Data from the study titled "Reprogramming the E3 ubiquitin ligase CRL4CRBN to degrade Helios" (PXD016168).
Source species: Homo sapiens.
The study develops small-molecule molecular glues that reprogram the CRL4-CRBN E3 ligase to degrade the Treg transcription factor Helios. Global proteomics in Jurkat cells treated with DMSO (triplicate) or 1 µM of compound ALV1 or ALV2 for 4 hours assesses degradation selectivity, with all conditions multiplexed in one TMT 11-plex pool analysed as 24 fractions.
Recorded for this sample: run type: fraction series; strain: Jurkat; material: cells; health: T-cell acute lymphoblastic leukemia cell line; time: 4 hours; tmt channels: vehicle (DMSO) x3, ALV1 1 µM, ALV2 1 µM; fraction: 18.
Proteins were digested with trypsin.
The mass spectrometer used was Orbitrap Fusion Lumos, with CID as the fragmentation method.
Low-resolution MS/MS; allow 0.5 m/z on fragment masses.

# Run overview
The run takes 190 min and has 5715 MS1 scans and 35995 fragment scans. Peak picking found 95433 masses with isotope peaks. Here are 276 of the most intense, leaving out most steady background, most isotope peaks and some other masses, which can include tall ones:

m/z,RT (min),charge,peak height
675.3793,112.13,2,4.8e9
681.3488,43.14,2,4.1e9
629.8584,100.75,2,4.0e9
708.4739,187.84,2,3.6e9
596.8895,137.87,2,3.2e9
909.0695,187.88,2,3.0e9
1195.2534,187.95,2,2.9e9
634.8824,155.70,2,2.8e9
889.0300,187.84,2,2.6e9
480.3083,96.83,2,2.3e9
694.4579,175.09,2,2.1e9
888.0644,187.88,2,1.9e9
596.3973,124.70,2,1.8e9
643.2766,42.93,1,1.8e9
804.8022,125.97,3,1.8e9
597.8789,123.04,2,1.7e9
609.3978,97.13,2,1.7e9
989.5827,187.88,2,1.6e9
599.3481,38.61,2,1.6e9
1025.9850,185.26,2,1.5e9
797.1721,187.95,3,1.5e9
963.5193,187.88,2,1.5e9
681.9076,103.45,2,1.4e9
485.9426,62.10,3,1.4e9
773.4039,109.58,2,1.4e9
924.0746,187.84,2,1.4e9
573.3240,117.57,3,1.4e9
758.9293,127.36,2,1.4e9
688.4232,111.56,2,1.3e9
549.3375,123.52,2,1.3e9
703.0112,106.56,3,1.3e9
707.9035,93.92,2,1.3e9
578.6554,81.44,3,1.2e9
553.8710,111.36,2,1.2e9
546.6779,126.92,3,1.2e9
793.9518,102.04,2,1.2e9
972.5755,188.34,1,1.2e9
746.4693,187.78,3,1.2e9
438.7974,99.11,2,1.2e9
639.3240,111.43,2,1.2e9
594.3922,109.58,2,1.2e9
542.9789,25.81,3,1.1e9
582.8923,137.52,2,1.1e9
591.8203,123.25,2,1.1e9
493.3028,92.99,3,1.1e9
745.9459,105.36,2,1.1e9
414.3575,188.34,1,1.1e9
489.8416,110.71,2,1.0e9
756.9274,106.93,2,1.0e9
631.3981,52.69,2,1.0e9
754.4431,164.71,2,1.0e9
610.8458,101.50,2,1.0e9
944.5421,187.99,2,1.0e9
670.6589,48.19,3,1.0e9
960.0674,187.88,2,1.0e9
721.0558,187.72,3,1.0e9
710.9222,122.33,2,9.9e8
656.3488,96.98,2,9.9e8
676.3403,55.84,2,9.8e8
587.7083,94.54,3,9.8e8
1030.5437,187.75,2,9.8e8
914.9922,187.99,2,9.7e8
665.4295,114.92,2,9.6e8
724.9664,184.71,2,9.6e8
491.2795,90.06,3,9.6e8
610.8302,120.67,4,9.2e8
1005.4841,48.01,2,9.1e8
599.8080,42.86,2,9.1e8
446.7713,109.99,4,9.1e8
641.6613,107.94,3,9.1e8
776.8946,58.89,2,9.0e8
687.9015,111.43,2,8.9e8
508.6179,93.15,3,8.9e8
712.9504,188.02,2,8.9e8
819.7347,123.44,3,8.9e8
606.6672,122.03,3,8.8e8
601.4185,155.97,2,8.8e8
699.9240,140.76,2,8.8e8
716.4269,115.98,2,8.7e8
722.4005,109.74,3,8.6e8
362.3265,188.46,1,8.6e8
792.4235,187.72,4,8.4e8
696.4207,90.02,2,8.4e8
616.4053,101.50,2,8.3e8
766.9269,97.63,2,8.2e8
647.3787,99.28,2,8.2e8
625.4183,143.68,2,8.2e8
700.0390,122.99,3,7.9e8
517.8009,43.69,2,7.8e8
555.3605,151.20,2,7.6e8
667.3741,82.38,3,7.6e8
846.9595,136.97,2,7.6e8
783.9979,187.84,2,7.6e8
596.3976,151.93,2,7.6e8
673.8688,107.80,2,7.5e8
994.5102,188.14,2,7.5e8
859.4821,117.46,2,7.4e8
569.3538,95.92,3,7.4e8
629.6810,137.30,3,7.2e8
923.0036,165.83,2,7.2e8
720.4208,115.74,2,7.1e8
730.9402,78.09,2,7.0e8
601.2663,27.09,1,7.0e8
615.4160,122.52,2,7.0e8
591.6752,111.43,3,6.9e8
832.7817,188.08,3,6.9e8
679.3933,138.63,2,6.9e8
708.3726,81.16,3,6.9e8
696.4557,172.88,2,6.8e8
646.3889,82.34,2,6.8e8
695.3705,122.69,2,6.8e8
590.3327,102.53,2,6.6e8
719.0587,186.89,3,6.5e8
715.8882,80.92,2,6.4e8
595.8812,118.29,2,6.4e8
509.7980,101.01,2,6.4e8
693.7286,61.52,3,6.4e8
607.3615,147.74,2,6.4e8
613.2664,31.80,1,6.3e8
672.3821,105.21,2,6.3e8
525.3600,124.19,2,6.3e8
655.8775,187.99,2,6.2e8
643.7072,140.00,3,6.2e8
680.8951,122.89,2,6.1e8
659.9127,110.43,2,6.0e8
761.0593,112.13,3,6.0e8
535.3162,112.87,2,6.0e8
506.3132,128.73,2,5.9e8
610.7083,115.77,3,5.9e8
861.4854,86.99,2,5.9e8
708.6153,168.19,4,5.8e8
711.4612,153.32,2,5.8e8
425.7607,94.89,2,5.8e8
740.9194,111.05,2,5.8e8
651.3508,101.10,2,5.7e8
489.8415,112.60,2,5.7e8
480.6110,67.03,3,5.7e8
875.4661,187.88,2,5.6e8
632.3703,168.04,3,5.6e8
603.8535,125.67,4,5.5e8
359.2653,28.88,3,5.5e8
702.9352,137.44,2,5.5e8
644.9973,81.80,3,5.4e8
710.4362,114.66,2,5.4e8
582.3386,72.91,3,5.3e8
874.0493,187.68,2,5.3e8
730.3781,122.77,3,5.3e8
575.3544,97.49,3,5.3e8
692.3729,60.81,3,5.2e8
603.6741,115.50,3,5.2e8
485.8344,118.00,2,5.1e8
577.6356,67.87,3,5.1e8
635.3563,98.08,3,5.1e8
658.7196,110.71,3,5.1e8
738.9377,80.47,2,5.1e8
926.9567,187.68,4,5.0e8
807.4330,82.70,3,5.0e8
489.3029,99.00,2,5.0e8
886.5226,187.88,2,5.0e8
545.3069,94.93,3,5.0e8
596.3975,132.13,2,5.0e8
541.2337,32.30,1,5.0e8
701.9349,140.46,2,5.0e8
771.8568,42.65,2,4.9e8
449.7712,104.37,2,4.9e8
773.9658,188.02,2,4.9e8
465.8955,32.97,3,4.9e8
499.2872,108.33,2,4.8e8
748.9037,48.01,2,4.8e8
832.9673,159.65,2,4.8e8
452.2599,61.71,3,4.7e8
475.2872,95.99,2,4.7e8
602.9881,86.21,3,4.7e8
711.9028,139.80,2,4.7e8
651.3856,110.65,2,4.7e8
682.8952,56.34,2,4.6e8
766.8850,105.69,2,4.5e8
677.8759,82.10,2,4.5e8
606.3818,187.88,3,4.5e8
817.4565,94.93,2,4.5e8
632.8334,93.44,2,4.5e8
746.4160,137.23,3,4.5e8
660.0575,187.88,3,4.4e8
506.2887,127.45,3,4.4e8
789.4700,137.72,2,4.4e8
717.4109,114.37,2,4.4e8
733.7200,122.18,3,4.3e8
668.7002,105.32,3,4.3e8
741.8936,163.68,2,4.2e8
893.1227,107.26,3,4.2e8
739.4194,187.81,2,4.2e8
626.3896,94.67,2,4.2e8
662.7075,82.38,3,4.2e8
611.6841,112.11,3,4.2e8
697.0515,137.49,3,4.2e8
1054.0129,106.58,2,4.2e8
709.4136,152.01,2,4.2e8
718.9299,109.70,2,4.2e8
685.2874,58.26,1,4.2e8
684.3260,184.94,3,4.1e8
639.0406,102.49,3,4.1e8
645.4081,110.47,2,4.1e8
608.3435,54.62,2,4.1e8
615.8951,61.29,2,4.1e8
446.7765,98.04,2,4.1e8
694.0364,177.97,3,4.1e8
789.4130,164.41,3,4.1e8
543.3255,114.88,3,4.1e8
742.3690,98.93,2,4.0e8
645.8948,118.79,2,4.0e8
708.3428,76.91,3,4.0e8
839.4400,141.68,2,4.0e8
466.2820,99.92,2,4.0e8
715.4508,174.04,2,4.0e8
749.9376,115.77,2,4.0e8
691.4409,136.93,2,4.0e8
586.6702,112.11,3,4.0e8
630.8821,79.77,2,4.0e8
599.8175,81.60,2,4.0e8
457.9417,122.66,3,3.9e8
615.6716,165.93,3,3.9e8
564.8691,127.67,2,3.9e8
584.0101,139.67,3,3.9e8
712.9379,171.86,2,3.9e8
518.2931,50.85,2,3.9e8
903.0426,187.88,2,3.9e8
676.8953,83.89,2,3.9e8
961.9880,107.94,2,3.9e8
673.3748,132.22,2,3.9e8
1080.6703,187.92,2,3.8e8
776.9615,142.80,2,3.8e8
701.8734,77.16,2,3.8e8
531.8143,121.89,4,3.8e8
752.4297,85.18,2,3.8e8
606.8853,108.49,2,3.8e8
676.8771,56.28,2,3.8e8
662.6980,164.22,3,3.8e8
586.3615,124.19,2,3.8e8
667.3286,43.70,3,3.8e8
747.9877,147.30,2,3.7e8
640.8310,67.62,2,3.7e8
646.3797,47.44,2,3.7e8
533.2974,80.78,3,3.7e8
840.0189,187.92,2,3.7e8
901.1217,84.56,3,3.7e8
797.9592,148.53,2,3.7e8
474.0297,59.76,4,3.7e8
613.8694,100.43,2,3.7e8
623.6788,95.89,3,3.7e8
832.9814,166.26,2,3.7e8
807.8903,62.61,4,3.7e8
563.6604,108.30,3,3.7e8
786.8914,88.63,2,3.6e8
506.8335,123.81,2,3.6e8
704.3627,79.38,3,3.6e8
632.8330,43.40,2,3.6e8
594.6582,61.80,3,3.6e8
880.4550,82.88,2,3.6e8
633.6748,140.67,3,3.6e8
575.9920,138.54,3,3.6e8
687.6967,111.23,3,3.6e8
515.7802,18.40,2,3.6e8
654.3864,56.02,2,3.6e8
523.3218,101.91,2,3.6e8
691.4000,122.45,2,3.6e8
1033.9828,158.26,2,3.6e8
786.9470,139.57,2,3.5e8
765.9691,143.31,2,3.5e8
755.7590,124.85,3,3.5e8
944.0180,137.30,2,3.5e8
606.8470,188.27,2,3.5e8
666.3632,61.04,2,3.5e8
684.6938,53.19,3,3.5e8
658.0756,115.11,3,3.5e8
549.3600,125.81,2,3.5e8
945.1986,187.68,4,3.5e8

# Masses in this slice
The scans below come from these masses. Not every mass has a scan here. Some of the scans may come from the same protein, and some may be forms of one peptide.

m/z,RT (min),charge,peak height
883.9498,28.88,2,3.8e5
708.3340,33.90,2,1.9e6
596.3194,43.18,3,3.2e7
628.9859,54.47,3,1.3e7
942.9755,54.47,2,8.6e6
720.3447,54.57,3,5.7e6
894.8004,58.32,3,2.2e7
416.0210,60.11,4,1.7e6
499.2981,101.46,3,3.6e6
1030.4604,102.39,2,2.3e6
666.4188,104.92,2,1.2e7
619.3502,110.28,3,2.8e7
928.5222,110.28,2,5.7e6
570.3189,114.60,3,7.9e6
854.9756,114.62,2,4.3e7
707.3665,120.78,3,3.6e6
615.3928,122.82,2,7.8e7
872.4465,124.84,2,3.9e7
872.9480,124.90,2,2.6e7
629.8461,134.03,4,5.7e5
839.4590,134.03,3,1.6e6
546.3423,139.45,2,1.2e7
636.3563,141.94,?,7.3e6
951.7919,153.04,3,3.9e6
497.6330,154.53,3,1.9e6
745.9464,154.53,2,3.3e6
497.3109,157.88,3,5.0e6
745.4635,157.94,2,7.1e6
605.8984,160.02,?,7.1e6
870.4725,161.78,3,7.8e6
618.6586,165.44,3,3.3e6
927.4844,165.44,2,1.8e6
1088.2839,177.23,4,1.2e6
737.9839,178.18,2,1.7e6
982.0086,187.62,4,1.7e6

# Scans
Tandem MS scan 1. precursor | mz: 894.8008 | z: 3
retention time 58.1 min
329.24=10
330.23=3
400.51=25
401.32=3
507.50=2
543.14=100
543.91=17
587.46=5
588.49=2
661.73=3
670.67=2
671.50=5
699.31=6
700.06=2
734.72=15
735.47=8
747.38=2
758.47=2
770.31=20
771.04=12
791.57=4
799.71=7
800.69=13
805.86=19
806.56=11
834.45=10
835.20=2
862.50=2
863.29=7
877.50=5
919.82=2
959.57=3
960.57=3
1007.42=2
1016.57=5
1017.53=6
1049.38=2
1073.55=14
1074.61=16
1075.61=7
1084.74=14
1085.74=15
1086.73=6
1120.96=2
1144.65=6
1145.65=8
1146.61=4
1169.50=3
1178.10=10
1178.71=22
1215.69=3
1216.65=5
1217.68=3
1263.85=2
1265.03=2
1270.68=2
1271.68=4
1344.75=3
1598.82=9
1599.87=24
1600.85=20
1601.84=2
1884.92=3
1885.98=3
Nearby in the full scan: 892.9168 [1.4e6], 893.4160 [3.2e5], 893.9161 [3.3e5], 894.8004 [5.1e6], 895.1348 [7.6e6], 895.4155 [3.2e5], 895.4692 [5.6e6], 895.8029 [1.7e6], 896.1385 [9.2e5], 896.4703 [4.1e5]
Match: [+229.1629]-K[+229.1629]PDLGDPGTGAAAGGGGSSGGLDGPR, probability 99%
Source protein: PAN2-PAN3 deadenylation complex subunit PAN3 (PAN3, Q58A45)
Labelled peaks: 329.24 is y3, 671.50 is y7, 758.47 is y8, 959.57 is y11, 1016.57 is y12, 1073.55 is y13, 1144.65 is y14, 1215.69 is y15, 1598.82 is y20, 587.46 is b1, 799.71 is b3, 400.51 is b3^2+, 1084.74 is b6, 543.14 is b6^2+, 670.67 is b9^2+, 734.72 is b11^2+, 770.31 is b12^2+, 805.86 is b13^2+, 834.45 is b14^2+, 919.82 is b17^2+, 1178.10 is b23^2+, 588.49 is b1 isotope

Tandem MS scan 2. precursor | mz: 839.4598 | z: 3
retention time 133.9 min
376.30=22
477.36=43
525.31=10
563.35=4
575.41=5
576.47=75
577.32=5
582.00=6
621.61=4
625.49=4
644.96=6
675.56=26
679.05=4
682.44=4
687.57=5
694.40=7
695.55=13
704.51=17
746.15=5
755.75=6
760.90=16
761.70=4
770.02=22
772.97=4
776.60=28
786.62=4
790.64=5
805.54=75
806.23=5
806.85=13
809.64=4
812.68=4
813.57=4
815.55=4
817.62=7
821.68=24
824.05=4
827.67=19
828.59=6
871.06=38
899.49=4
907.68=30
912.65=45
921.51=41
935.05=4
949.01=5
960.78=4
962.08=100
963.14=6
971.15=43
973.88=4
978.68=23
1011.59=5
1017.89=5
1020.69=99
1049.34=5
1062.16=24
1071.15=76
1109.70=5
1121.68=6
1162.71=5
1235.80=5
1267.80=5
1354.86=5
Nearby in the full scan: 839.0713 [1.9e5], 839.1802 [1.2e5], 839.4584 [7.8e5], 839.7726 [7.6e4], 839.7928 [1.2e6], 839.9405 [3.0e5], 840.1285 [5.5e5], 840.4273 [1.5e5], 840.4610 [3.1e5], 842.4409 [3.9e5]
Match: [+229.1629]-LPHSGEAQLSGTMAMTVVTK[+229.1629], probability 99%
Source protein: Phosphofurin acidic cluster sorting protein 1 (PACS1, Q6VY07)
Labelled peaks: 376.30 is y1, 477.36 is y2, 576.47 is y3, 675.56 is y4, 776.60 is y5, 907.68 is y6, 978.68 is y7, 1109.70 is y8, 1267.80 is y10, 1354.86 is y11, 525.31 is b8^2+, 1162.71 is b9, 582.00 is b9^2+, 704.51 is b12^2+, 770.02 is b13^2+, 805.54 is b14^2+, 871.06 is b15^2+, 1020.69 is b18^2+, 1071.15 is b19^2+, 644.96 is b11-H2O^2+, 695.55 is b12-H2O^2+, 760.90 is b13-H2O^2+, 912.65 is b16-H2O^2+, 1062.16 is b19-H2O^2+, 921.51 is b16^2+ or b7

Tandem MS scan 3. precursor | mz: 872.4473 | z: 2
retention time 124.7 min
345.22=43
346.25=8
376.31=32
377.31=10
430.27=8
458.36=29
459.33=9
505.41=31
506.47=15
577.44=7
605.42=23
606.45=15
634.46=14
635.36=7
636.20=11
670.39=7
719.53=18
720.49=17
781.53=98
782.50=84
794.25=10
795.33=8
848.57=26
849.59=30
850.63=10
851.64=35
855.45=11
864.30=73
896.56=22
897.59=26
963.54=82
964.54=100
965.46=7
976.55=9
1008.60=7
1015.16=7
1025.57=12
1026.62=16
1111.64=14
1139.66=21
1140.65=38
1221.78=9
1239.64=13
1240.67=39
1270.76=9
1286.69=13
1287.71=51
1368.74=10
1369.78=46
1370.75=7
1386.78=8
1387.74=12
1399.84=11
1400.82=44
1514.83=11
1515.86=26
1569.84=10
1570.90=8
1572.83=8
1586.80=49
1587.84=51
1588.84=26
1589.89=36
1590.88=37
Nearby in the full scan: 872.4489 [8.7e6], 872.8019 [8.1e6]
Match: [+229.1629]-DLFNEDFEEK[+229.1629], probability 99%
Source protein: Mastermind-like protein 1 (MAML1, Q92585) (or a close relative)
Labelled peaks: 376.31 is y1, 505.41 is y2, 634.46 is y3, 781.53 is y4, 896.56 is y5, 1025.57 is y6, 1139.66 is y7, 1286.69 is y8, 1399.84 is y9, 345.22 is b1, 458.36 is b2, 605.42 is b3, 719.53 is b4, 848.57 is b5, 963.54 is b6, 1239.64 is b8, 1368.74 is b9, 1008.60 is y6-NH3, 430.27 is a2, 577.44 is a3, 377.31 is y1 isotope, 459.33 is b2 isotope, 635.36 is y3 isotope

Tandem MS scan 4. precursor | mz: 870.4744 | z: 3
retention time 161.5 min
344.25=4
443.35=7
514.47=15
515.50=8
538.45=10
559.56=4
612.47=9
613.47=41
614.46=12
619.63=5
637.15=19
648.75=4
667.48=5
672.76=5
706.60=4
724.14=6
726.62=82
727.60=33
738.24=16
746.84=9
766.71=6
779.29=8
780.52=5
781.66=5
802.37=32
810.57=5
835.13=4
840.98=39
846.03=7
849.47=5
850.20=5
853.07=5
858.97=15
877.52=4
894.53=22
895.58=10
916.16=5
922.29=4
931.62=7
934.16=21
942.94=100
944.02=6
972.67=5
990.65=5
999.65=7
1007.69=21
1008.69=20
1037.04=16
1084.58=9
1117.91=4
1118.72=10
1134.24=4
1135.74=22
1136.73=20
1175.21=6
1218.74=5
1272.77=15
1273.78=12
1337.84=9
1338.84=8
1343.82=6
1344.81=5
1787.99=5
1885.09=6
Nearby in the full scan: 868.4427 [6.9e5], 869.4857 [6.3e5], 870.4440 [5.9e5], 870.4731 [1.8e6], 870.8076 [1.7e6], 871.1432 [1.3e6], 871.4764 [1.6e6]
Match: [+229.1629]-NVAVIPPGTGMAHQINLEYLSR, probability 99%
Source protein: Iron-responsive element-binding protein 2 (IREB2, P48200)
Labelled peaks: 538.45 is y4, 667.48 is y5, 894.53 is y7, 1007.69 is y8, 1272.77 is y10, 637.15 is y10^2+, 1343.82 is y11, 672.76 is y11^2+, 766.71 is y13^2+, 942.94 is y17^2+, 344.25 is b1, 443.35 is b2, 514.47 is b3, 613.47 is b4, 726.62 is b5, 1337.84 is b12, 802.37 is b14^2+, 858.97 is b15^2+, 1037.04 is b18^2+, 877.52 is y7-NH3, 738.24 is b13^2+ or y12^2+, 1135.74 is y9 or b10, 614.46 is b4 isotope, 727.60 is b5 isotope, 895.58 is y7 isotope, 1273.78 is y10 isotope, 1338.84 is b12 isotope, 1344.81 is y11 isotope

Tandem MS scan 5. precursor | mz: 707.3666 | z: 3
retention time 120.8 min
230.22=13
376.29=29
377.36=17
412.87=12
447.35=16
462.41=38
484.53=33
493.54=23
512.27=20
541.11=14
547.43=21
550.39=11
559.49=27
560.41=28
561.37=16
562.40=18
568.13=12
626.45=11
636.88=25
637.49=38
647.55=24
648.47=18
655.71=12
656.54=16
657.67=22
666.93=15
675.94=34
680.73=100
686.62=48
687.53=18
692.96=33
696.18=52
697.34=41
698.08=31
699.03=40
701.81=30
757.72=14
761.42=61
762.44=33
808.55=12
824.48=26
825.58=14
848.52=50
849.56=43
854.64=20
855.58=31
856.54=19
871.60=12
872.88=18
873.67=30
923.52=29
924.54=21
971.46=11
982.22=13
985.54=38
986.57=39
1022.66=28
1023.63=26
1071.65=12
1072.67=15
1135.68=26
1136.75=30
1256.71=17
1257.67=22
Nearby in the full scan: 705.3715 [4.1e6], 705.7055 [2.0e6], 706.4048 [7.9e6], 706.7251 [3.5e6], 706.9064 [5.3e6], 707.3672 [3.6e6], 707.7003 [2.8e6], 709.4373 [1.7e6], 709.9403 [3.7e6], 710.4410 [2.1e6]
Match: [+229.1629]-YEC[+57.0215]AAVVLHSPLTSGMR, probability 80%
Source protein: Alpha/beta hydrolase domain-containing protein 17A (ABHD17A, Q96GS6), if the peptide is right
Labelled peaks: 761.42 is y7, 848.52 is y8, 985.54 is y9, 493.54 is y9^2+, 824.48 is b5, 923.52 is b6, 462.41 is b6^2+, 1022.66 is b7, 1135.68 is b8, 636.88 is b9^2+, 680.73 is b10^2+, 559.49 is b8-H2O^2+, 762.44 is y7 isotope, 825.58 is b5 isotope, 924.54 is b6 isotope

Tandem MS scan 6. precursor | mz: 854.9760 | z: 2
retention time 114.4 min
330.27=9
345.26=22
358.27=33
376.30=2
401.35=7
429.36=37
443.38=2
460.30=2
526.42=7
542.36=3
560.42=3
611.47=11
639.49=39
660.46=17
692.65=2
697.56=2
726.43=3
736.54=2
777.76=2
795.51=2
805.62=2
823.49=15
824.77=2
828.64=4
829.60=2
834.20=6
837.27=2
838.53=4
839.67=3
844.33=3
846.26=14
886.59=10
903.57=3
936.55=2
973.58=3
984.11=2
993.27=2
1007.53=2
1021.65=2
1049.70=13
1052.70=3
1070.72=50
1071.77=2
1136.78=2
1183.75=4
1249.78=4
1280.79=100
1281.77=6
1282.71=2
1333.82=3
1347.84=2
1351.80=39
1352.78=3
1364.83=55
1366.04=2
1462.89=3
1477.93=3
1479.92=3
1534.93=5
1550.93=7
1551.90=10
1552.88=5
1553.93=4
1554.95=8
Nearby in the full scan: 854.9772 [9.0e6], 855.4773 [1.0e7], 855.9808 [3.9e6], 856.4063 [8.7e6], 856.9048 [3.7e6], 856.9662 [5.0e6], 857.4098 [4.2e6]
Match: [+229.1629]-QAPLPSPESLDLGR, probability 99%
Source protein: Nuclear factor of activated T-cells, cytoplasmic 3 (NFATC3, Q12968)
Labelled peaks: 345.26 is y3, 460.30 is y4, 660.46 is y6, 886.59 is y8, 973.58 is y9, 1070.72 is y10, 1183.75 is y11, 1280.79 is y12, 1351.80 is y13, 358.27 is b1, 429.36 is b2, 526.42 is b3, 639.49 is b4, 736.54 is b5, 823.49 is b6, 1049.70 is b8, 1136.78 is b9, 1249.78 is b10, 1364.83 is b11, 1477.93 is b12, 1534.93 is b13, 1052.70 is y10-H2O, 1333.82 is y13-H2O, 903.57 is b7-NH3, 330.27 is a1, 401.35 is a2, 611.47 is a4, 846.26 is precursor-H2O^2+, 1071.77 is y10 isotope, 1281.77 is y12 isotope, 1352.78 is y13 isotope

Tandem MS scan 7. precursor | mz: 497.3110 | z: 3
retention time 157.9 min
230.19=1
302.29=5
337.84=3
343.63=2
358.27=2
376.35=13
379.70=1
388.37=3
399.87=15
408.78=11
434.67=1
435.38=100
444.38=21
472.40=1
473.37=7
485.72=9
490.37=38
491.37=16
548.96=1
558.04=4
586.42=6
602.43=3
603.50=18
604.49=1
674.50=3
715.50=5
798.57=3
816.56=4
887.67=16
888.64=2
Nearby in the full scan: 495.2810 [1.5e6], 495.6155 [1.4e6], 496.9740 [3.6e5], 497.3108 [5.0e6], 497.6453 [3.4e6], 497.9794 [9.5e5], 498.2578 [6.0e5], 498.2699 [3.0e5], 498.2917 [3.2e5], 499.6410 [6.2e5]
Match: [+229.1629]-MGLALTALNK[+229.1629], probability 99%
Source protein: Small glutamine-rich tetratricopeptide repeat-containing protein beta (SGTB, Q96EQ0)
Labelled peaks: 376.35 is y1, 490.37 is y2, 603.50 is y3, 302.29 is y3^2+, 674.50 is y4, 337.84 is y4^2+, 388.37 is y5^2+, 602.43 is b4, 715.50 is b5, 816.56 is b6, 408.78 is b6^2+, 887.67 is b7, 444.38 is b7^2+, 558.04 is b9^2+, 472.40 is y2-H2O, 473.37 is y2-NH3, 586.42 is y3-NH3, 798.57 is b6-H2O, 399.87 is b6-H2O^2+, 435.38 is b7-H2O^2+, 491.37 is y2 isotope, 604.49 is y3 isotope

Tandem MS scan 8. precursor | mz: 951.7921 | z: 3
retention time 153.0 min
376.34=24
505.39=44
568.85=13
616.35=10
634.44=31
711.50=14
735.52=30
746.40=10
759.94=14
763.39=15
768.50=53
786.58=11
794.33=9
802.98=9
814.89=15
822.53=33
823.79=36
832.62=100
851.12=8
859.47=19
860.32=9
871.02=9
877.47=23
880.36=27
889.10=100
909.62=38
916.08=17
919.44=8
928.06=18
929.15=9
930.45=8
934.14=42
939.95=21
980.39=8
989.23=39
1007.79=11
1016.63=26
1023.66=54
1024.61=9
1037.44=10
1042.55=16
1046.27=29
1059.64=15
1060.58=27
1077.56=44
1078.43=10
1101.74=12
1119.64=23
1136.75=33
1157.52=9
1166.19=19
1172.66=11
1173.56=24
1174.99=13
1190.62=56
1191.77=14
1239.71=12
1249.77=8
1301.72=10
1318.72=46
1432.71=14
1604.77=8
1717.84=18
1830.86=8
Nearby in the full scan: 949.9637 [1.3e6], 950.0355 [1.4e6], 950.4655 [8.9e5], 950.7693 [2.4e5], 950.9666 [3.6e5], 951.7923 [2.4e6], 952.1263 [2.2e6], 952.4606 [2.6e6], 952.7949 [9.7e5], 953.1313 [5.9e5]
Match: QEDENFNSLLQNGDILNSSTEEK[+229.1629], probability 99%
Source protein: Erbin (ERBIN, Q96RT1)
Labelled peaks: 376.34 is y1, 505.39 is y2, 634.44 is y3, 735.52 is y4, 822.53 is y5, 909.62 is y6, 1023.66 is y7, 1136.75 is y8, 568.85 is y8^2+, 1249.77 is y9, 711.50 is y11^2+, 768.50 is y12^2+, 832.62 is y13^2+, 889.10 is y14^2+, 989.23 is y16^2+, 1046.27 is y17^2+, 616.35 is b5, 763.39 is b6, 877.47 is b7, 1077.56 is b9, 1190.62 is b10, 1318.72 is b11, 1432.71 is b12, 1604.77 is b14, 802.98 is b14^2+, 1717.84 is b15, 1830.86 is b16, 916.08 is b16^2+, 1016.63 is b18^2+, 1174.99 is b21^2+, 1239.71 is b22^2+, 746.40 is b6-NH3, 1059.64 is b9-H2O, 1172.66 is b10-H2O, 1173.56 is b10-NH3, 1007.79 is b18-H2O^2+, 1101.74 is b20-H2O^2+, 1166.19 is b21-H2O^2+, 859.47 is b7-H2O or b15^2+, 1119.64 is y18^2+ or y8-NH3, 1024.61 is y7 isotope, 1078.43 is b9 isotope, 1191.77 is b10 isotope

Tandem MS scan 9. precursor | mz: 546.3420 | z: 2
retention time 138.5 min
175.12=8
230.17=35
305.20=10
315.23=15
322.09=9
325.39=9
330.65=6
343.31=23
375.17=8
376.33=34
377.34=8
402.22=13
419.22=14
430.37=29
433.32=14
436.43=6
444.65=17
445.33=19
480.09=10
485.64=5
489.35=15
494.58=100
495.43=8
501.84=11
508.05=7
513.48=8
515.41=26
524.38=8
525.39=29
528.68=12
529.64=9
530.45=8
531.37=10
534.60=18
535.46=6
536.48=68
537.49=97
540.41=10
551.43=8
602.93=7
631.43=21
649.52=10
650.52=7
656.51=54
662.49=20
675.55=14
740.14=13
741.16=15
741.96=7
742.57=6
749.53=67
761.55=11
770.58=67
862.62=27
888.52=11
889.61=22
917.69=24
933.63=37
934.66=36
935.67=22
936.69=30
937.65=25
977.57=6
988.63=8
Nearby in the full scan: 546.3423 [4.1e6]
Match: [+229.1629]-LSLINFR, probability 90%
Source protein: Nucleolar pre-ribosomal-associated protein 1 (URB1, O60287)
Labelled peaks: 175.12 is y1, 436.43 is y3, 662.49 is y5, 749.53 is y6, 343.31 is b1, 430.37 is b2, 656.51 is b4, 770.58 is b5, 917.69 is b6, 305.20 is y2-NH3, 525.39 is b3-H2O, 515.41 is a3, 742.57 is a5, 889.61 is a6, 537.49 is precursor-H2O^2+

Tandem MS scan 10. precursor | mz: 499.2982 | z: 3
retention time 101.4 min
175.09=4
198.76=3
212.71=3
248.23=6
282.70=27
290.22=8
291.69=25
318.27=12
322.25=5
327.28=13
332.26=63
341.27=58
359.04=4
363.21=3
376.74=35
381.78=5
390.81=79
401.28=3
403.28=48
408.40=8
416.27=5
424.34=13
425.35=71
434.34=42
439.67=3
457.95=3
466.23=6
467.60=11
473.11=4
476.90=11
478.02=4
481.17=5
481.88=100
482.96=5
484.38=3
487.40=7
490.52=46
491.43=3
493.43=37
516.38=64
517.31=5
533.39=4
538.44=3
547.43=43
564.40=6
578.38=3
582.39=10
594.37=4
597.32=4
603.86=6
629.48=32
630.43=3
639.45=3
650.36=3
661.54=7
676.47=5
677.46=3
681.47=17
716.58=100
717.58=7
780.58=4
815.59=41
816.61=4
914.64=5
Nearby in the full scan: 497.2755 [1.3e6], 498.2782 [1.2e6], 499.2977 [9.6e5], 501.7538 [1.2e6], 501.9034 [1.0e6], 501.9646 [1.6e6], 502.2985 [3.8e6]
Match: [+229.1629]-GHASVVSLLIDR, probability 99%
Source protein: Ankyrin repeat domain-containing protein 50 (ANKRD50, Q9ULJ7)
Labelled peaks: 290.22 is y2, 403.28 is y3, 516.38 is y4, 629.48 is y5, 716.58 is y6, 815.59 is y7, 408.40 is y7^2+, 914.64 is y8, 457.95 is y8^2+, 424.34 is b2, 212.71 is b2^2+, 248.23 is b3^2+, 582.39 is b4, 291.69 is b4^2+, 681.47 is b5, 341.27 is b5^2+, 780.58 is b6, 390.81 is b6^2+, 434.34 is b7^2+, 547.43 is b9^2+, 661.54 is b11^2+, 564.40 is b4-H2O, 282.70 is b4-H2O^2+, 425.35 is b7-H2O^2+, 481.88 is b8-H2O^2+, 493.43 is precursor-H2O^3+, 517.31 is y4 isotope, 630.43 is y5 isotope, 717.58 is y6 isotope, 816.61 is y7 isotope

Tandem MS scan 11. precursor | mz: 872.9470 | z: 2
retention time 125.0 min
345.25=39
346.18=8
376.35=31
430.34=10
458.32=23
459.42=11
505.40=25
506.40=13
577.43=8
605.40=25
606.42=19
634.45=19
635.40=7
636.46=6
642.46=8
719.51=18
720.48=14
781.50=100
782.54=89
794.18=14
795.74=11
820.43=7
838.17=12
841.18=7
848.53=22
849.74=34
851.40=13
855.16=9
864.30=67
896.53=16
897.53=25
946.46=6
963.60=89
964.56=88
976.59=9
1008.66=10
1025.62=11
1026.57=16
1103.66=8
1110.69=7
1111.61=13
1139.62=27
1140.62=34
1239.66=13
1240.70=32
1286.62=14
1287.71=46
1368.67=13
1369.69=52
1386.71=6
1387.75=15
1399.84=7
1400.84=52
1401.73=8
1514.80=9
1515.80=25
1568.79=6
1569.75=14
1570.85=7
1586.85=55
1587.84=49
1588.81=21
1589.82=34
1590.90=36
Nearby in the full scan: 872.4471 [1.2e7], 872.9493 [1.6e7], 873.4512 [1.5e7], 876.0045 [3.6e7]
Match: [+229.1629]-DLFNEDFEEK[+229.1629] with an M+1 precursor, probability 99%
Source protein: Mastermind-like protein 1 (MAML1, Q92585) (or a close relative)
Labelled peaks: 376.35 is y1, 505.40 is y2, 634.45 is y3, 781.50 is y4, 896.53 is y5, 1025.62 is y6, 1139.62 is y7, 1286.62 is y8, 1399.84 is y9, 345.25 is b1, 458.32 is b2, 605.40 is b3, 719.51 is b4, 848.53 is b5, 963.60 is b6, 1110.69 is b7, 1239.66 is b8, 1368.67 is b9, 946.46 is b6-NH3, 430.34 is a2, 577.43 is a3, 820.43 is a5, 635.40 is y3 isotope

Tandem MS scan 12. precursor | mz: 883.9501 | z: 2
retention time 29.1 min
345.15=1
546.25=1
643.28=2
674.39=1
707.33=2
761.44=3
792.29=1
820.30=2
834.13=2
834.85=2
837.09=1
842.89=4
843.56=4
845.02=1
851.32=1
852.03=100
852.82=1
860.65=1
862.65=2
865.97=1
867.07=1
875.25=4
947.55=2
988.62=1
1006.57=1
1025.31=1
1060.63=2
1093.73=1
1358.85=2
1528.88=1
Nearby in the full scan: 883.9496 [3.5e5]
Match: [+229.1629]-DM[+15.9949]SQISVSQGAGVSR, probability 99%
Source protein: Nuclear factor of activated T-cells, cytoplasmic 3 (NFATC3, Q12968)
Labelled peaks: 761.44 is y8, 947.55 is y10, 707.33 is b4, 1006.57 is b7, 843.56 is y9-NH3, 875.25 is precursor-H2O^2+

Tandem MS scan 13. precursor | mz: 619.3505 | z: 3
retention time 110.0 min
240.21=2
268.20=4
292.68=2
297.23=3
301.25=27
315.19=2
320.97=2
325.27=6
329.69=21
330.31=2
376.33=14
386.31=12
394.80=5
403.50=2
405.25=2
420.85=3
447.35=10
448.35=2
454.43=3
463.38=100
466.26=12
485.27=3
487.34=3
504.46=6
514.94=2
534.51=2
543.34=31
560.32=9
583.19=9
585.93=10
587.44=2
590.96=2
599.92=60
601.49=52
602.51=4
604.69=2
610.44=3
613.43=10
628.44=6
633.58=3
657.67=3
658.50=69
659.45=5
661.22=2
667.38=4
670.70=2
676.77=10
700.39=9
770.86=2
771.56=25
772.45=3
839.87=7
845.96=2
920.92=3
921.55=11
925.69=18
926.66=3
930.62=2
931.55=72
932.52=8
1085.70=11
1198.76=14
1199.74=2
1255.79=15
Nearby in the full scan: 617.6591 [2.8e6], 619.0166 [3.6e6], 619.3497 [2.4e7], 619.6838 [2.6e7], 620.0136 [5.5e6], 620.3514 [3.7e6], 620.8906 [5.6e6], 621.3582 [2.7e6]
Match: [+229.1629]-EDLALC[+57.0215]PGLGPQK[+229.1629], probability 99%
Source protein: DNA excision repair protein ERCC-1 (ERCC1, P07992)
Labelled peaks: 376.33 is y1, 504.46 is y2, 601.49 is y3, 301.25 is y3^2+, 925.69 is y7, 463.38 is y7^2+, 587.44 is b3, 931.55 is b6, 466.26 is b6^2+, 514.94 is b7^2+, 1255.79 is b10, 628.44 is b10^2+, 676.77 is b11^2+, 487.34 is y2-NH3, 329.69 is y4^2+ or b4^2+, 386.31 is y5^2+ or b5^2+, 543.34 is b8^2+ or y8^2+, 599.92 is y9^2+ or b9^2+, 658.50 is y4 or b4, 771.56 is y5 or b5, 1085.70 is y8 or b8, 1198.76 is y9 or b9, 613.43 is precursor-H2O^3+, 602.51 is y3 isotope, 926.66 is y7 isotope, 932.52 is b6 isotope

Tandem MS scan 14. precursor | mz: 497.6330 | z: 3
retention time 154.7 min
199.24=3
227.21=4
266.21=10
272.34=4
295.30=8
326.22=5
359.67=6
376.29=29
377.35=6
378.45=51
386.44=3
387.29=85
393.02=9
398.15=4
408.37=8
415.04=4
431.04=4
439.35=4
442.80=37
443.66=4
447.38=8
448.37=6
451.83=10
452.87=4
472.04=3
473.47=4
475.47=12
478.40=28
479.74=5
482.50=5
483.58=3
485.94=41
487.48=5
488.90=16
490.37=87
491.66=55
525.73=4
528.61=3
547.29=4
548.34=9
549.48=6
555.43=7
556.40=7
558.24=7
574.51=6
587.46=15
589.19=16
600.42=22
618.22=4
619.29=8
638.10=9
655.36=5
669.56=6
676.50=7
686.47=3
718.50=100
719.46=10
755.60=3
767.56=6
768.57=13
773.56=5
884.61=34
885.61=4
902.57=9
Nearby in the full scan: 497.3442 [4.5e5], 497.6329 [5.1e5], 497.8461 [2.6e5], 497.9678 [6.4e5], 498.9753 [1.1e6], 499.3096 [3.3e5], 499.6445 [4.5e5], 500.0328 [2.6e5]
Match: [+229.1629]-LLMMPSVNK[+229.1629], probability 99%
Source protein: Mastermind-like protein 1 (MAML1, Q92585)
Labelled peaks: 376.29 is y1, 490.37 is y2, 676.50 is y4, 773.56 is y5, 387.29 is y5^2+, 587.46 is b3, 718.50 is b4, 408.37 is b5^2+, 902.57 is b6, 451.83 is b6^2+, 378.45 is y5-H2O^2+, 442.80 is b6-H2O^2+, 491.66 is precursor-H2O^3+, 377.35 is y1 isotope, 719.46 is b4 isotope

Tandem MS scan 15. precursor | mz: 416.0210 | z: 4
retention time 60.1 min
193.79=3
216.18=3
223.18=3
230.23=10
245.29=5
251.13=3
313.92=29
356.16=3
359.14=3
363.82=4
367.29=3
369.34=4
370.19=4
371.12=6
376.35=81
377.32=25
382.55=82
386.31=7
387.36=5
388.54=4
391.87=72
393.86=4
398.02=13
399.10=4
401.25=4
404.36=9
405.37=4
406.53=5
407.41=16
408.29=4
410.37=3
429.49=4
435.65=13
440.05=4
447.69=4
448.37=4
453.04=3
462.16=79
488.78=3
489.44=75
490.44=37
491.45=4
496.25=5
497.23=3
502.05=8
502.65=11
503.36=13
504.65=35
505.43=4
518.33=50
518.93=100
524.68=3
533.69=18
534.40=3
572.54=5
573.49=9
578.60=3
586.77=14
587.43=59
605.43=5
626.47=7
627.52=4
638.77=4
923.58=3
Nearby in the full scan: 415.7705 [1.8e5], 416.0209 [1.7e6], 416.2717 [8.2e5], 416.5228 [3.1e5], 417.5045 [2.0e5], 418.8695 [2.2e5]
Match: [+229.1629]-RPLPTQIHIK[+229.1629], probability 99%
Source protein: Mediator of RNA polymerase II transcription subunit 13-like (MED13L, Q71F56)
Labelled peaks: 376.35 is y1, 489.44 is y2, 626.47 is y3, 313.92 is y3^2+, 533.69 is y7^2+, 386.31 is b1, 398.02 is b5^2+, 462.16 is b6^2+, 518.33 is b7^2+, 586.77 is b8^2+, 391.87 is b8^3+, 377.32 is y1 isotope

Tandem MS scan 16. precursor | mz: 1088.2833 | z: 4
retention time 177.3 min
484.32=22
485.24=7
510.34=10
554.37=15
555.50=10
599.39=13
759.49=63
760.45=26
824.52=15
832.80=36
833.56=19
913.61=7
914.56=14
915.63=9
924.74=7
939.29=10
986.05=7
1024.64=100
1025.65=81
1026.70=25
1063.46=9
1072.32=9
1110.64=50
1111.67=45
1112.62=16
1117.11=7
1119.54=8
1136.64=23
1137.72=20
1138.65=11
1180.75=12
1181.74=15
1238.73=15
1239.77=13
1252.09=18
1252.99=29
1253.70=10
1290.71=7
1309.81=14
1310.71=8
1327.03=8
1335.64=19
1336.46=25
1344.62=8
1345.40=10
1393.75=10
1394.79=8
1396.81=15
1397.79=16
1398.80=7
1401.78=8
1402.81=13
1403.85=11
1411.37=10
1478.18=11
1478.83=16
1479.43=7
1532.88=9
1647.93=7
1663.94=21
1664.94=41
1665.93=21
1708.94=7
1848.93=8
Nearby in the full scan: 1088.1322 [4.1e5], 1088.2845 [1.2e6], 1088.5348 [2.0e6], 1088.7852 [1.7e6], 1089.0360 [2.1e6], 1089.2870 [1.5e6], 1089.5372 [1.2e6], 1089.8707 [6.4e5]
Match: [+229.1629]-SPETDPPAPPALESDNPSQPETSLPGISAQPVSDLDPDPR, probability 90%
Source protein: Coiled-coil and C2 domain-containing protein 1B (CC2D1B, Q5T0F9)
Labelled peaks: 484.32 is y4, 599.39 is y5, 914.56 is y8, 1110.64 is y10, 1238.73 is y11, 1309.81 is y12, 1396.81 is y13, 1663.94 is y16, 832.80 is y16^2+, 1252.09 is y24^2+, 759.49 is b5, 1024.64 is b8, 1402.81 is b12, 924.74 is b16^2+, 1344.62 is b24^2+, 1478.18 is b27^2+, 485.24 is y4 isotope, 760.45 is b5 isotope, 915.63 is y8 isotope, 1025.65 is b8 isotope, 1239.77 is y11 isotope, 1310.71 is y12 isotope, 1403.85 is b12 isotope

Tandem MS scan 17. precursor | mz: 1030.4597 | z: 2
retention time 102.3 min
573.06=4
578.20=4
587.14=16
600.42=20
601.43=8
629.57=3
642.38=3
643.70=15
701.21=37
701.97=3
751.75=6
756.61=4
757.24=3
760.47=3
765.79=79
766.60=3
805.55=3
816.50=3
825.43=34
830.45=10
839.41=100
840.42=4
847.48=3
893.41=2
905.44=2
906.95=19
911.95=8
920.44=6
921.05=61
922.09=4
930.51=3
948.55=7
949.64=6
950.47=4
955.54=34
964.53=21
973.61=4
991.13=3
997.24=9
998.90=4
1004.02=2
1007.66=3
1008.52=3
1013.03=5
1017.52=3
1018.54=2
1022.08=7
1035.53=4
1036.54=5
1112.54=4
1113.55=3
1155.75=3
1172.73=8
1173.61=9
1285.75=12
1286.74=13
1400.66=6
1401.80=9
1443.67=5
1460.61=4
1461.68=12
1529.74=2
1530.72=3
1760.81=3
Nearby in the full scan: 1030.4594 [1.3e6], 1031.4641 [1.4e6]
Match: [+229.1629]-AALDC[+57.0215]STSHLDEFYSD, probability 99%
Source protein: Rho GTPase-activating protein 17 (ARHGAP17, Q68EM7)
Labelled peaks: 1112.54 is y9, 1460.61 is y12, 600.42 is b4, 760.47 is b5, 847.48 is b6, 948.55 is b7, 1035.53 is b8, 1172.73 is b9, 587.14 is b9^2+, 1285.75 is b10, 643.70 is b10^2+, 1400.66 is b11, 701.21 is b11^2+, 1529.74 is b12, 765.79 is b12^2+, 642.38 is y5-H2O, 757.24 is y6-H2O, 930.51 is b7-H2O, 1017.52 is b8-H2O, 601.43 is b4 isotope, 1018.54 is b8-H2O isotope, 1113.55 is y9 isotope

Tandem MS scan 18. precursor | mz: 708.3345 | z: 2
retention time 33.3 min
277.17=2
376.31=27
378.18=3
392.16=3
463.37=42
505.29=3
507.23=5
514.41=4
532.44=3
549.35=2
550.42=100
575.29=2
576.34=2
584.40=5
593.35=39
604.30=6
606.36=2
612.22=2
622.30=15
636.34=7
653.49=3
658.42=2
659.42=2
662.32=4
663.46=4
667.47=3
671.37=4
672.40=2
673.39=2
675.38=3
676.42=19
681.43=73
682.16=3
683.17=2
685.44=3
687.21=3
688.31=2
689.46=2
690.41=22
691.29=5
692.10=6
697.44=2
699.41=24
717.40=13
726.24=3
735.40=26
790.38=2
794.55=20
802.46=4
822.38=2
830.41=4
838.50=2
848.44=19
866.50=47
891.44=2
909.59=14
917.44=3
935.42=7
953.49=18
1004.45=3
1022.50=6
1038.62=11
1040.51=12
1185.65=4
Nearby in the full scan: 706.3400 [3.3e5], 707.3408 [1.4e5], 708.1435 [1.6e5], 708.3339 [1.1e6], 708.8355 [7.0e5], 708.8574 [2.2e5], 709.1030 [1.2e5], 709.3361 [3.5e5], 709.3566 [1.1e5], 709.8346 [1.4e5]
Match: TEM[+15.9949]EDLMSSK[+229.1629], probability 99%
Source protein: Myosin-9 (MYH9, P35579)
Labelled peaks: 376.31 is y1, 463.37 is y2, 550.42 is y3, 681.43 is y4, 794.55 is y5, 909.59 is y6, 1038.62 is y7, 1185.65 is y8, 593.35 is y8^2+, 378.18 is b3, 507.23 is b4, 622.30 is b5, 735.40 is b6, 866.50 is b7, 953.49 is b8, 1040.51 is b9, 532.44 is y3-H2O, 604.30 is b5-H2O, 717.40 is b6-H2O, 848.44 is b7-H2O, 935.42 is b8-H2O, 1022.50 is b9-H2O, 699.41 is precursor-H2O^2+

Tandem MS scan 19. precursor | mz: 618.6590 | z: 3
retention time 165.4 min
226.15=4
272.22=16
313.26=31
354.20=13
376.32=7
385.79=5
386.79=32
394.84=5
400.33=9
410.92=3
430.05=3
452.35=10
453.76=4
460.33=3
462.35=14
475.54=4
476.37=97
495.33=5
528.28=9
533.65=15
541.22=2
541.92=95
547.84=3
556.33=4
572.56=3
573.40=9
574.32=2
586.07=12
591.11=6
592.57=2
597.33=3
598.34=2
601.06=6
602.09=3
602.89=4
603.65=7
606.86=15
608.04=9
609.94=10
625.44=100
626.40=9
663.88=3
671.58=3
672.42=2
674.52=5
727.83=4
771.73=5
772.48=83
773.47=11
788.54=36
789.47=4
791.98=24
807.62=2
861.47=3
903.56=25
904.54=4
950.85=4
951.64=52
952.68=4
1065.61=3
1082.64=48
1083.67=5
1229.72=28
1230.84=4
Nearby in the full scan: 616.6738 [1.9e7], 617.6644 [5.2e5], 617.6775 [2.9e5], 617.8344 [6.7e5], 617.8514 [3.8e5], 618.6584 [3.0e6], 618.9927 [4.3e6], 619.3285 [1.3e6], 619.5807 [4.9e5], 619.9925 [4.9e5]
Match: [+229.1629]-MVLTNYMFPQQPR, probability 99%
Source protein: Erbin (ERBIN, Q96RT1)
Labelled peaks: 272.22 is y2, 400.33 is y3, 528.28 is y4, 625.44 is y5, 313.26 is y5^2+, 772.48 is y6, 386.79 is y6^2+, 903.56 is y7, 452.35 is y7^2+, 591.11 is y9^2+, 460.33 is b2, 573.40 is b3, 674.52 is b4, 788.54 is b5, 951.64 is b6, 476.37 is b6^2+, 1082.64 is b7, 541.92 is b7^2+, 1229.72 is b8, 663.88 is b9^2+, 791.98 is b11^2+, 1065.61 is b7-NH3, 533.65 is y8^2+ or b7-NH3^2+, 574.32 is b3 isotope, 626.40 is y5 isotope, 773.47 is y6 isotope, 789.47 is b5 isotope, 904.54 is y7 isotope, 952.68 is b6 isotope, 1083.67 is b7 isotope, 1230.84 is b8 isotope

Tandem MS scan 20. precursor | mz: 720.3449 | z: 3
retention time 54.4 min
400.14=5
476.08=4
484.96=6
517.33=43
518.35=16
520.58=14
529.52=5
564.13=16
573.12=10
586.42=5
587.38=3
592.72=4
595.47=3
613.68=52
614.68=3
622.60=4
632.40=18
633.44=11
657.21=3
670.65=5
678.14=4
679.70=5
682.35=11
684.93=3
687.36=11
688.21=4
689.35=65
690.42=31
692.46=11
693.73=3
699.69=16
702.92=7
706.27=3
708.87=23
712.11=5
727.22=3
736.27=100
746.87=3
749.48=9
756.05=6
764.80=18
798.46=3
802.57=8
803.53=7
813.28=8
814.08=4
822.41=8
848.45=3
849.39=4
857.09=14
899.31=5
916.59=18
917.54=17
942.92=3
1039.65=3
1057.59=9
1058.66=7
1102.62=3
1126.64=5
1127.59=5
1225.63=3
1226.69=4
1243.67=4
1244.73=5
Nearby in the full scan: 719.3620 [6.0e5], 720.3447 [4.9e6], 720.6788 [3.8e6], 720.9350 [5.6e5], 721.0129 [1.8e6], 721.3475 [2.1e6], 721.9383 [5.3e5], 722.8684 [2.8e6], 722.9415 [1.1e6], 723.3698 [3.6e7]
Match: [+229.1629]-QS[+79.9663]SVSSTASVNLGDPGSTR, probability 40%; [+229.1629]-QSS[+79.9663]VSSTASVNLGDPGSTR, probability 30%; [+229.1629]-QSSVS[+79.9663]STASVNLGDPGSTR, probability 15%; [+229.1629]-QSSVSS[+79.9663]TASVNLGDPGSTR, probability 10%
Source protein: Erbin (ERBIN, Q96RT1)
Labelled peaks, taking the likeliest candidate: 517.33 is y5, 632.40 is y6, 689.35 is y7, 802.57 is y8, 916.59 is y9, 1102.62 is y11, 798.46 is b5, 1057.59 is b8, 573.12 is b9^2+, 1243.67 is b10, 736.27 is b12^2+, 764.80 is b13^2+, 1039.65 is b8-H2O, 564.13 is b9-H2O^2+, 1225.63 is b10-H2O, 613.68 is b10-H2O^2+, 518.35 is y5 isotope, 690.42 is y7 isotope, 1058.66 is b8 isotope

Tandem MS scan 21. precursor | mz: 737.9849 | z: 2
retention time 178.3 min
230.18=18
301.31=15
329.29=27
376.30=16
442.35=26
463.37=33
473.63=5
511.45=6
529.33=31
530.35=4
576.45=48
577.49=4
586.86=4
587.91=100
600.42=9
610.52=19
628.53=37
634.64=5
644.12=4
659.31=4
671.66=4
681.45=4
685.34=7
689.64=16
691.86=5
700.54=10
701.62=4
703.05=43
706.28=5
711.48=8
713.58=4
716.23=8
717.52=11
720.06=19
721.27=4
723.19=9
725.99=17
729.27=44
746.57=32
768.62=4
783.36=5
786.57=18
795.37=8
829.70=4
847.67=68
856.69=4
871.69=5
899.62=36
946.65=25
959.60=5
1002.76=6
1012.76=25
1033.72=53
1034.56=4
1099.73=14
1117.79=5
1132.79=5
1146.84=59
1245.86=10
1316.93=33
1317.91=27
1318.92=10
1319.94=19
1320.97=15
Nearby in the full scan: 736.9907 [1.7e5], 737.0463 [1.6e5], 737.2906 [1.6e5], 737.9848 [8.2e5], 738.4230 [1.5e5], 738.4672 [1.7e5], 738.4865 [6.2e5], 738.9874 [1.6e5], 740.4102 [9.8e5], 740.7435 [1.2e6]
Match: [+229.1629]-VLSVTGILSK[+229.1629], probability 99%
Source protein: Zinc finger MYM-type protein 1 (ZMYM1, Q5SVZ6)
Labelled peaks: 376.30 is y1, 463.37 is y2, 576.45 is y3, 689.64 is y4, 746.57 is y5, 847.67 is y6, 946.65 is y7, 1033.72 is y8, 1146.84 is y9, 329.29 is b1, 442.35 is b2, 529.33 is b3, 628.53 is b4, 786.57 is b6, 899.62 is b7, 1012.76 is b8, 1099.73 is b9, 671.66 is y4-H2O, 829.70 is y6-H2O, 511.45 is b3-H2O, 610.52 is b4-H2O, 711.48 is b5-H2O, 768.62 is b6-H2O, 301.31 is a1, 600.42 is a4, 871.69 is a7, 729.27 is precursor-H2O^2+, 530.35 is b3 isotope, 577.49 is y3 isotope, 1034.56 is y8 isotope

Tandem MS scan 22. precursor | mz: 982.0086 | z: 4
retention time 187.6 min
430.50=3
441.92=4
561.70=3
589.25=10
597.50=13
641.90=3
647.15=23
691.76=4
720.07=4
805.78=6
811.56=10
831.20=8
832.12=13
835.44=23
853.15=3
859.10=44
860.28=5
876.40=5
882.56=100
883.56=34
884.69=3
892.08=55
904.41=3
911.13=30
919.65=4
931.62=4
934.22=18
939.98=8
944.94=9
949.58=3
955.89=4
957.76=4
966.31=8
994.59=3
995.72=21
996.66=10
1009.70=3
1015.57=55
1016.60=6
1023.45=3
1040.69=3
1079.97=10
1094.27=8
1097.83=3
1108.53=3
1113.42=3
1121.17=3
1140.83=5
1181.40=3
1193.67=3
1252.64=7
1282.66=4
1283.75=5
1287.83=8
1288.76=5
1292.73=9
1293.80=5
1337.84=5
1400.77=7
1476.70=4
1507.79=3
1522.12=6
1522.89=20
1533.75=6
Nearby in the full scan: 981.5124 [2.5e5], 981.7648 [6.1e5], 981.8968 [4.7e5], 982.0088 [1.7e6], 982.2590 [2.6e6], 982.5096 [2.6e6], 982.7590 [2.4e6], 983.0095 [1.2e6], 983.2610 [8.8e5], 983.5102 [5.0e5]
Match: [+229.1629]-MSSPQFSQAVPNRPMAPMSSAAAVGSLLPPVSAQQR, probability 90%
Source protein: Mastermind-like protein 1 (MAML1, Q92585)
Labelled peaks: 589.25 is y5, 882.56 is y8, 441.92 is y8^2+, 995.72 is y9, 994.59 is b7, 1193.67 is b9, 597.50 is b9^2+, 1292.73 is b10, 647.15 is b10^2+, 944.94 is b15^2+, 1094.27 is b18^2+, 1181.40 is b20^2+, 1287.83 is b23^2+, 883.56 is y8 isotope, 996.66 is y9 isotope, 1293.80 is b10 isotope

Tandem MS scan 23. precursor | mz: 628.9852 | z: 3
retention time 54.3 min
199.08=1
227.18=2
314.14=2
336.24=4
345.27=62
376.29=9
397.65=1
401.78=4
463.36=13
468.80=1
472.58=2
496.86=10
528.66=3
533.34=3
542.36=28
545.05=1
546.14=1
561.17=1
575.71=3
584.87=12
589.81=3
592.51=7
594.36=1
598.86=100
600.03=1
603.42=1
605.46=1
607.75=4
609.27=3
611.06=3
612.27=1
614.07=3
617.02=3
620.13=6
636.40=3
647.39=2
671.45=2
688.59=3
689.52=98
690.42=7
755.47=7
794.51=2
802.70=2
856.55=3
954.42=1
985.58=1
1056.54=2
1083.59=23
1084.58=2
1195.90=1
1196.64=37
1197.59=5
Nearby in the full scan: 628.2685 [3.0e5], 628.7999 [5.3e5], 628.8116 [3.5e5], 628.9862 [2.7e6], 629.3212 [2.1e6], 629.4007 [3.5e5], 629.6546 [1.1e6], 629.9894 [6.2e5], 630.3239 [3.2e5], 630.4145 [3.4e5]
Match: [+229.1629]-NYEGTC[+57.0215]EIPESK[+229.1629], probability 99%
Source protein: Nuclear factor of activated T-cells, cytoplasmic 3 (NFATC3, Q12968)
Labelled peaks: 376.29 is y1, 463.36 is y2, 592.51 is y3, 689.52 is y4, 345.27 is y4^2+, 401.78 is y5^2+, 636.40 is b3, 794.51 is b5, 1083.59 is b7, 542.36 is b7^2+, 1196.64 is b8, 598.86 is b8^2+, 755.47 is b11^2+, 533.34 is b7-H2O^2+, 589.81 is b8-H2O^2+, 690.42 is y4 isotope, 1084.58 is b7 isotope, 1197.59 is b8 isotope

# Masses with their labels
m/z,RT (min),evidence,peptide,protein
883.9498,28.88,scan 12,[+229.1629]-DM[+15.9949]SQISVSQGAGVSR,NFATC3
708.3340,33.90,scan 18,TEM[+15.9949]EDLMSSK[+229.1629],MYH9
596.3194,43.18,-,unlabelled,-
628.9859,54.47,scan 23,[+229.1629]-NYEGTC[+57.0215]EIPESK[+229.1629],NFATC3
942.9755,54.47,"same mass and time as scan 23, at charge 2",[+229.1629]-NYEGTC[+57.0215]EIPESK[+229.1629],NFATC3
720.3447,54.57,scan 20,[+229.1629]-QS[+79.9663]SVSSTASVNLGDPGSTR (site uncertain),ERBIN
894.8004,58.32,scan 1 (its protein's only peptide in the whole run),[+229.1629]-K[+229.1629]PDLGDPGTGAAAGGGGSSGGLDGPR,PAN3 (rests on one peptide)
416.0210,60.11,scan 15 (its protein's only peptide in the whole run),[+229.1629]-RPLPTQIHIK[+229.1629],MED13L (rests on one peptide)
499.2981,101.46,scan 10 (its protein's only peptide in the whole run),[+229.1629]-GHASVVSLLIDR,ANKRD50 (rests on one peptide)
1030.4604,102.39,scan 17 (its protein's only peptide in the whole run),[+229.1629]-AALDC[+57.0215]STSHLDEFYSD,ARHGAP17 (rests on one peptide)
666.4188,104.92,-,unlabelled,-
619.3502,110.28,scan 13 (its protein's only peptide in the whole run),[+229.1629]-EDLALC[+57.0215]PGLGPQK[+229.1629],ERCC1 (rests on one peptide)
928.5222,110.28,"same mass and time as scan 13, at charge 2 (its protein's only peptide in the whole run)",[+229.1629]-EDLALC[+57.0215]PGLGPQK[+229.1629],ERCC1 (rests on one peptide)
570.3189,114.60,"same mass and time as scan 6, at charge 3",[+229.1629]-QAPLPSPESLDLGR,NFATC3
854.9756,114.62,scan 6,[+229.1629]-QAPLPSPESLDLGR,NFATC3
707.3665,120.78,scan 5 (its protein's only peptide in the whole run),[+229.1629]-YEC[+57.0215]AAVVLHSPLTSGMR (uncertain),"ABHD17A, if the peptide is right (rests on one peptide)"
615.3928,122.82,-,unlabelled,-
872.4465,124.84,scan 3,[+229.1629]-DLFNEDFEEK[+229.1629],MAML1 (or a close relative)
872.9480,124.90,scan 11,[+229.1629]-DLFNEDFEEK[+229.1629] with an M+1 precursor,MAML1 (or a close relative)
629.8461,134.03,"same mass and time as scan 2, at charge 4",[+229.1629]-LPHSGEAQLSGTMAMTVVTK[+229.1629],PACS1
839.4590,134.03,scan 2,[+229.1629]-LPHSGEAQLSGTMAMTVVTK[+229.1629],PACS1
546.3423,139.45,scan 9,[+229.1629]-LSLINFR,URB1
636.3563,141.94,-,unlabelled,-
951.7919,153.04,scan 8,QEDENFNSLLQNGDILNSSTEEK[+229.1629],ERBIN
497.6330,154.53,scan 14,[+229.1629]-LLMMPSVNK[+229.1629],MAML1
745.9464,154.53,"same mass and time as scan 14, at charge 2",[+229.1629]-LLMMPSVNK[+229.1629],MAML1
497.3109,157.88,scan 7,[+229.1629]-MGLALTALNK[+229.1629],SGTB
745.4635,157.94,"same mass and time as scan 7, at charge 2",[+229.1629]-MGLALTALNK[+229.1629],SGTB
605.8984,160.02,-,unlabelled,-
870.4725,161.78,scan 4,[+229.1629]-NVAVIPPGTGMAHQINLEYLSR,IREB2
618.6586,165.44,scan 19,[+229.1629]-MVLTNYMFPQQPR,ERBIN
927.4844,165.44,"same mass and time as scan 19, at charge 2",[+229.1629]-MVLTNYMFPQQPR,ERBIN
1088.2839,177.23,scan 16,[+229.1629]-SPETDPPAPPALESDNPSQPETSLPGISAQPVSDLDPDPR,CC2D1B
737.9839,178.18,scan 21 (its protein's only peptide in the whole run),[+229.1629]-VLSVTGILSK[+229.1629],ZMYM1 (rests on one peptide)
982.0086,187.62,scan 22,[+229.1629]-MSSPQFSQAVPNRPMAPMSSAAAVGSLLPPVSAQQR,MAML1

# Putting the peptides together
- Scans 3, 11, 14 and 22: 3 peptides of Mastermind-like protein 1 (MAML1, Q92585). These scans cover residues 269-278, 464-472 and 876-911 of its 1016 residues. 1 of the peptides could also come from a close relative.
- Scans 6, 12 and 23: 3 peptides of Nuclear factor of activated T-cells, cytoplasmic 3 (NFATC3, Q12968). These scans cover residues 85-96 and 1043-1071 of its 1075 residues.
- Scans 8, 19 and 20: 3 peptides of Erbin (ERBIN, Q96RT1). These scans cover residues 420-432, 697-719 and 1077-1095 of its 1412 residues.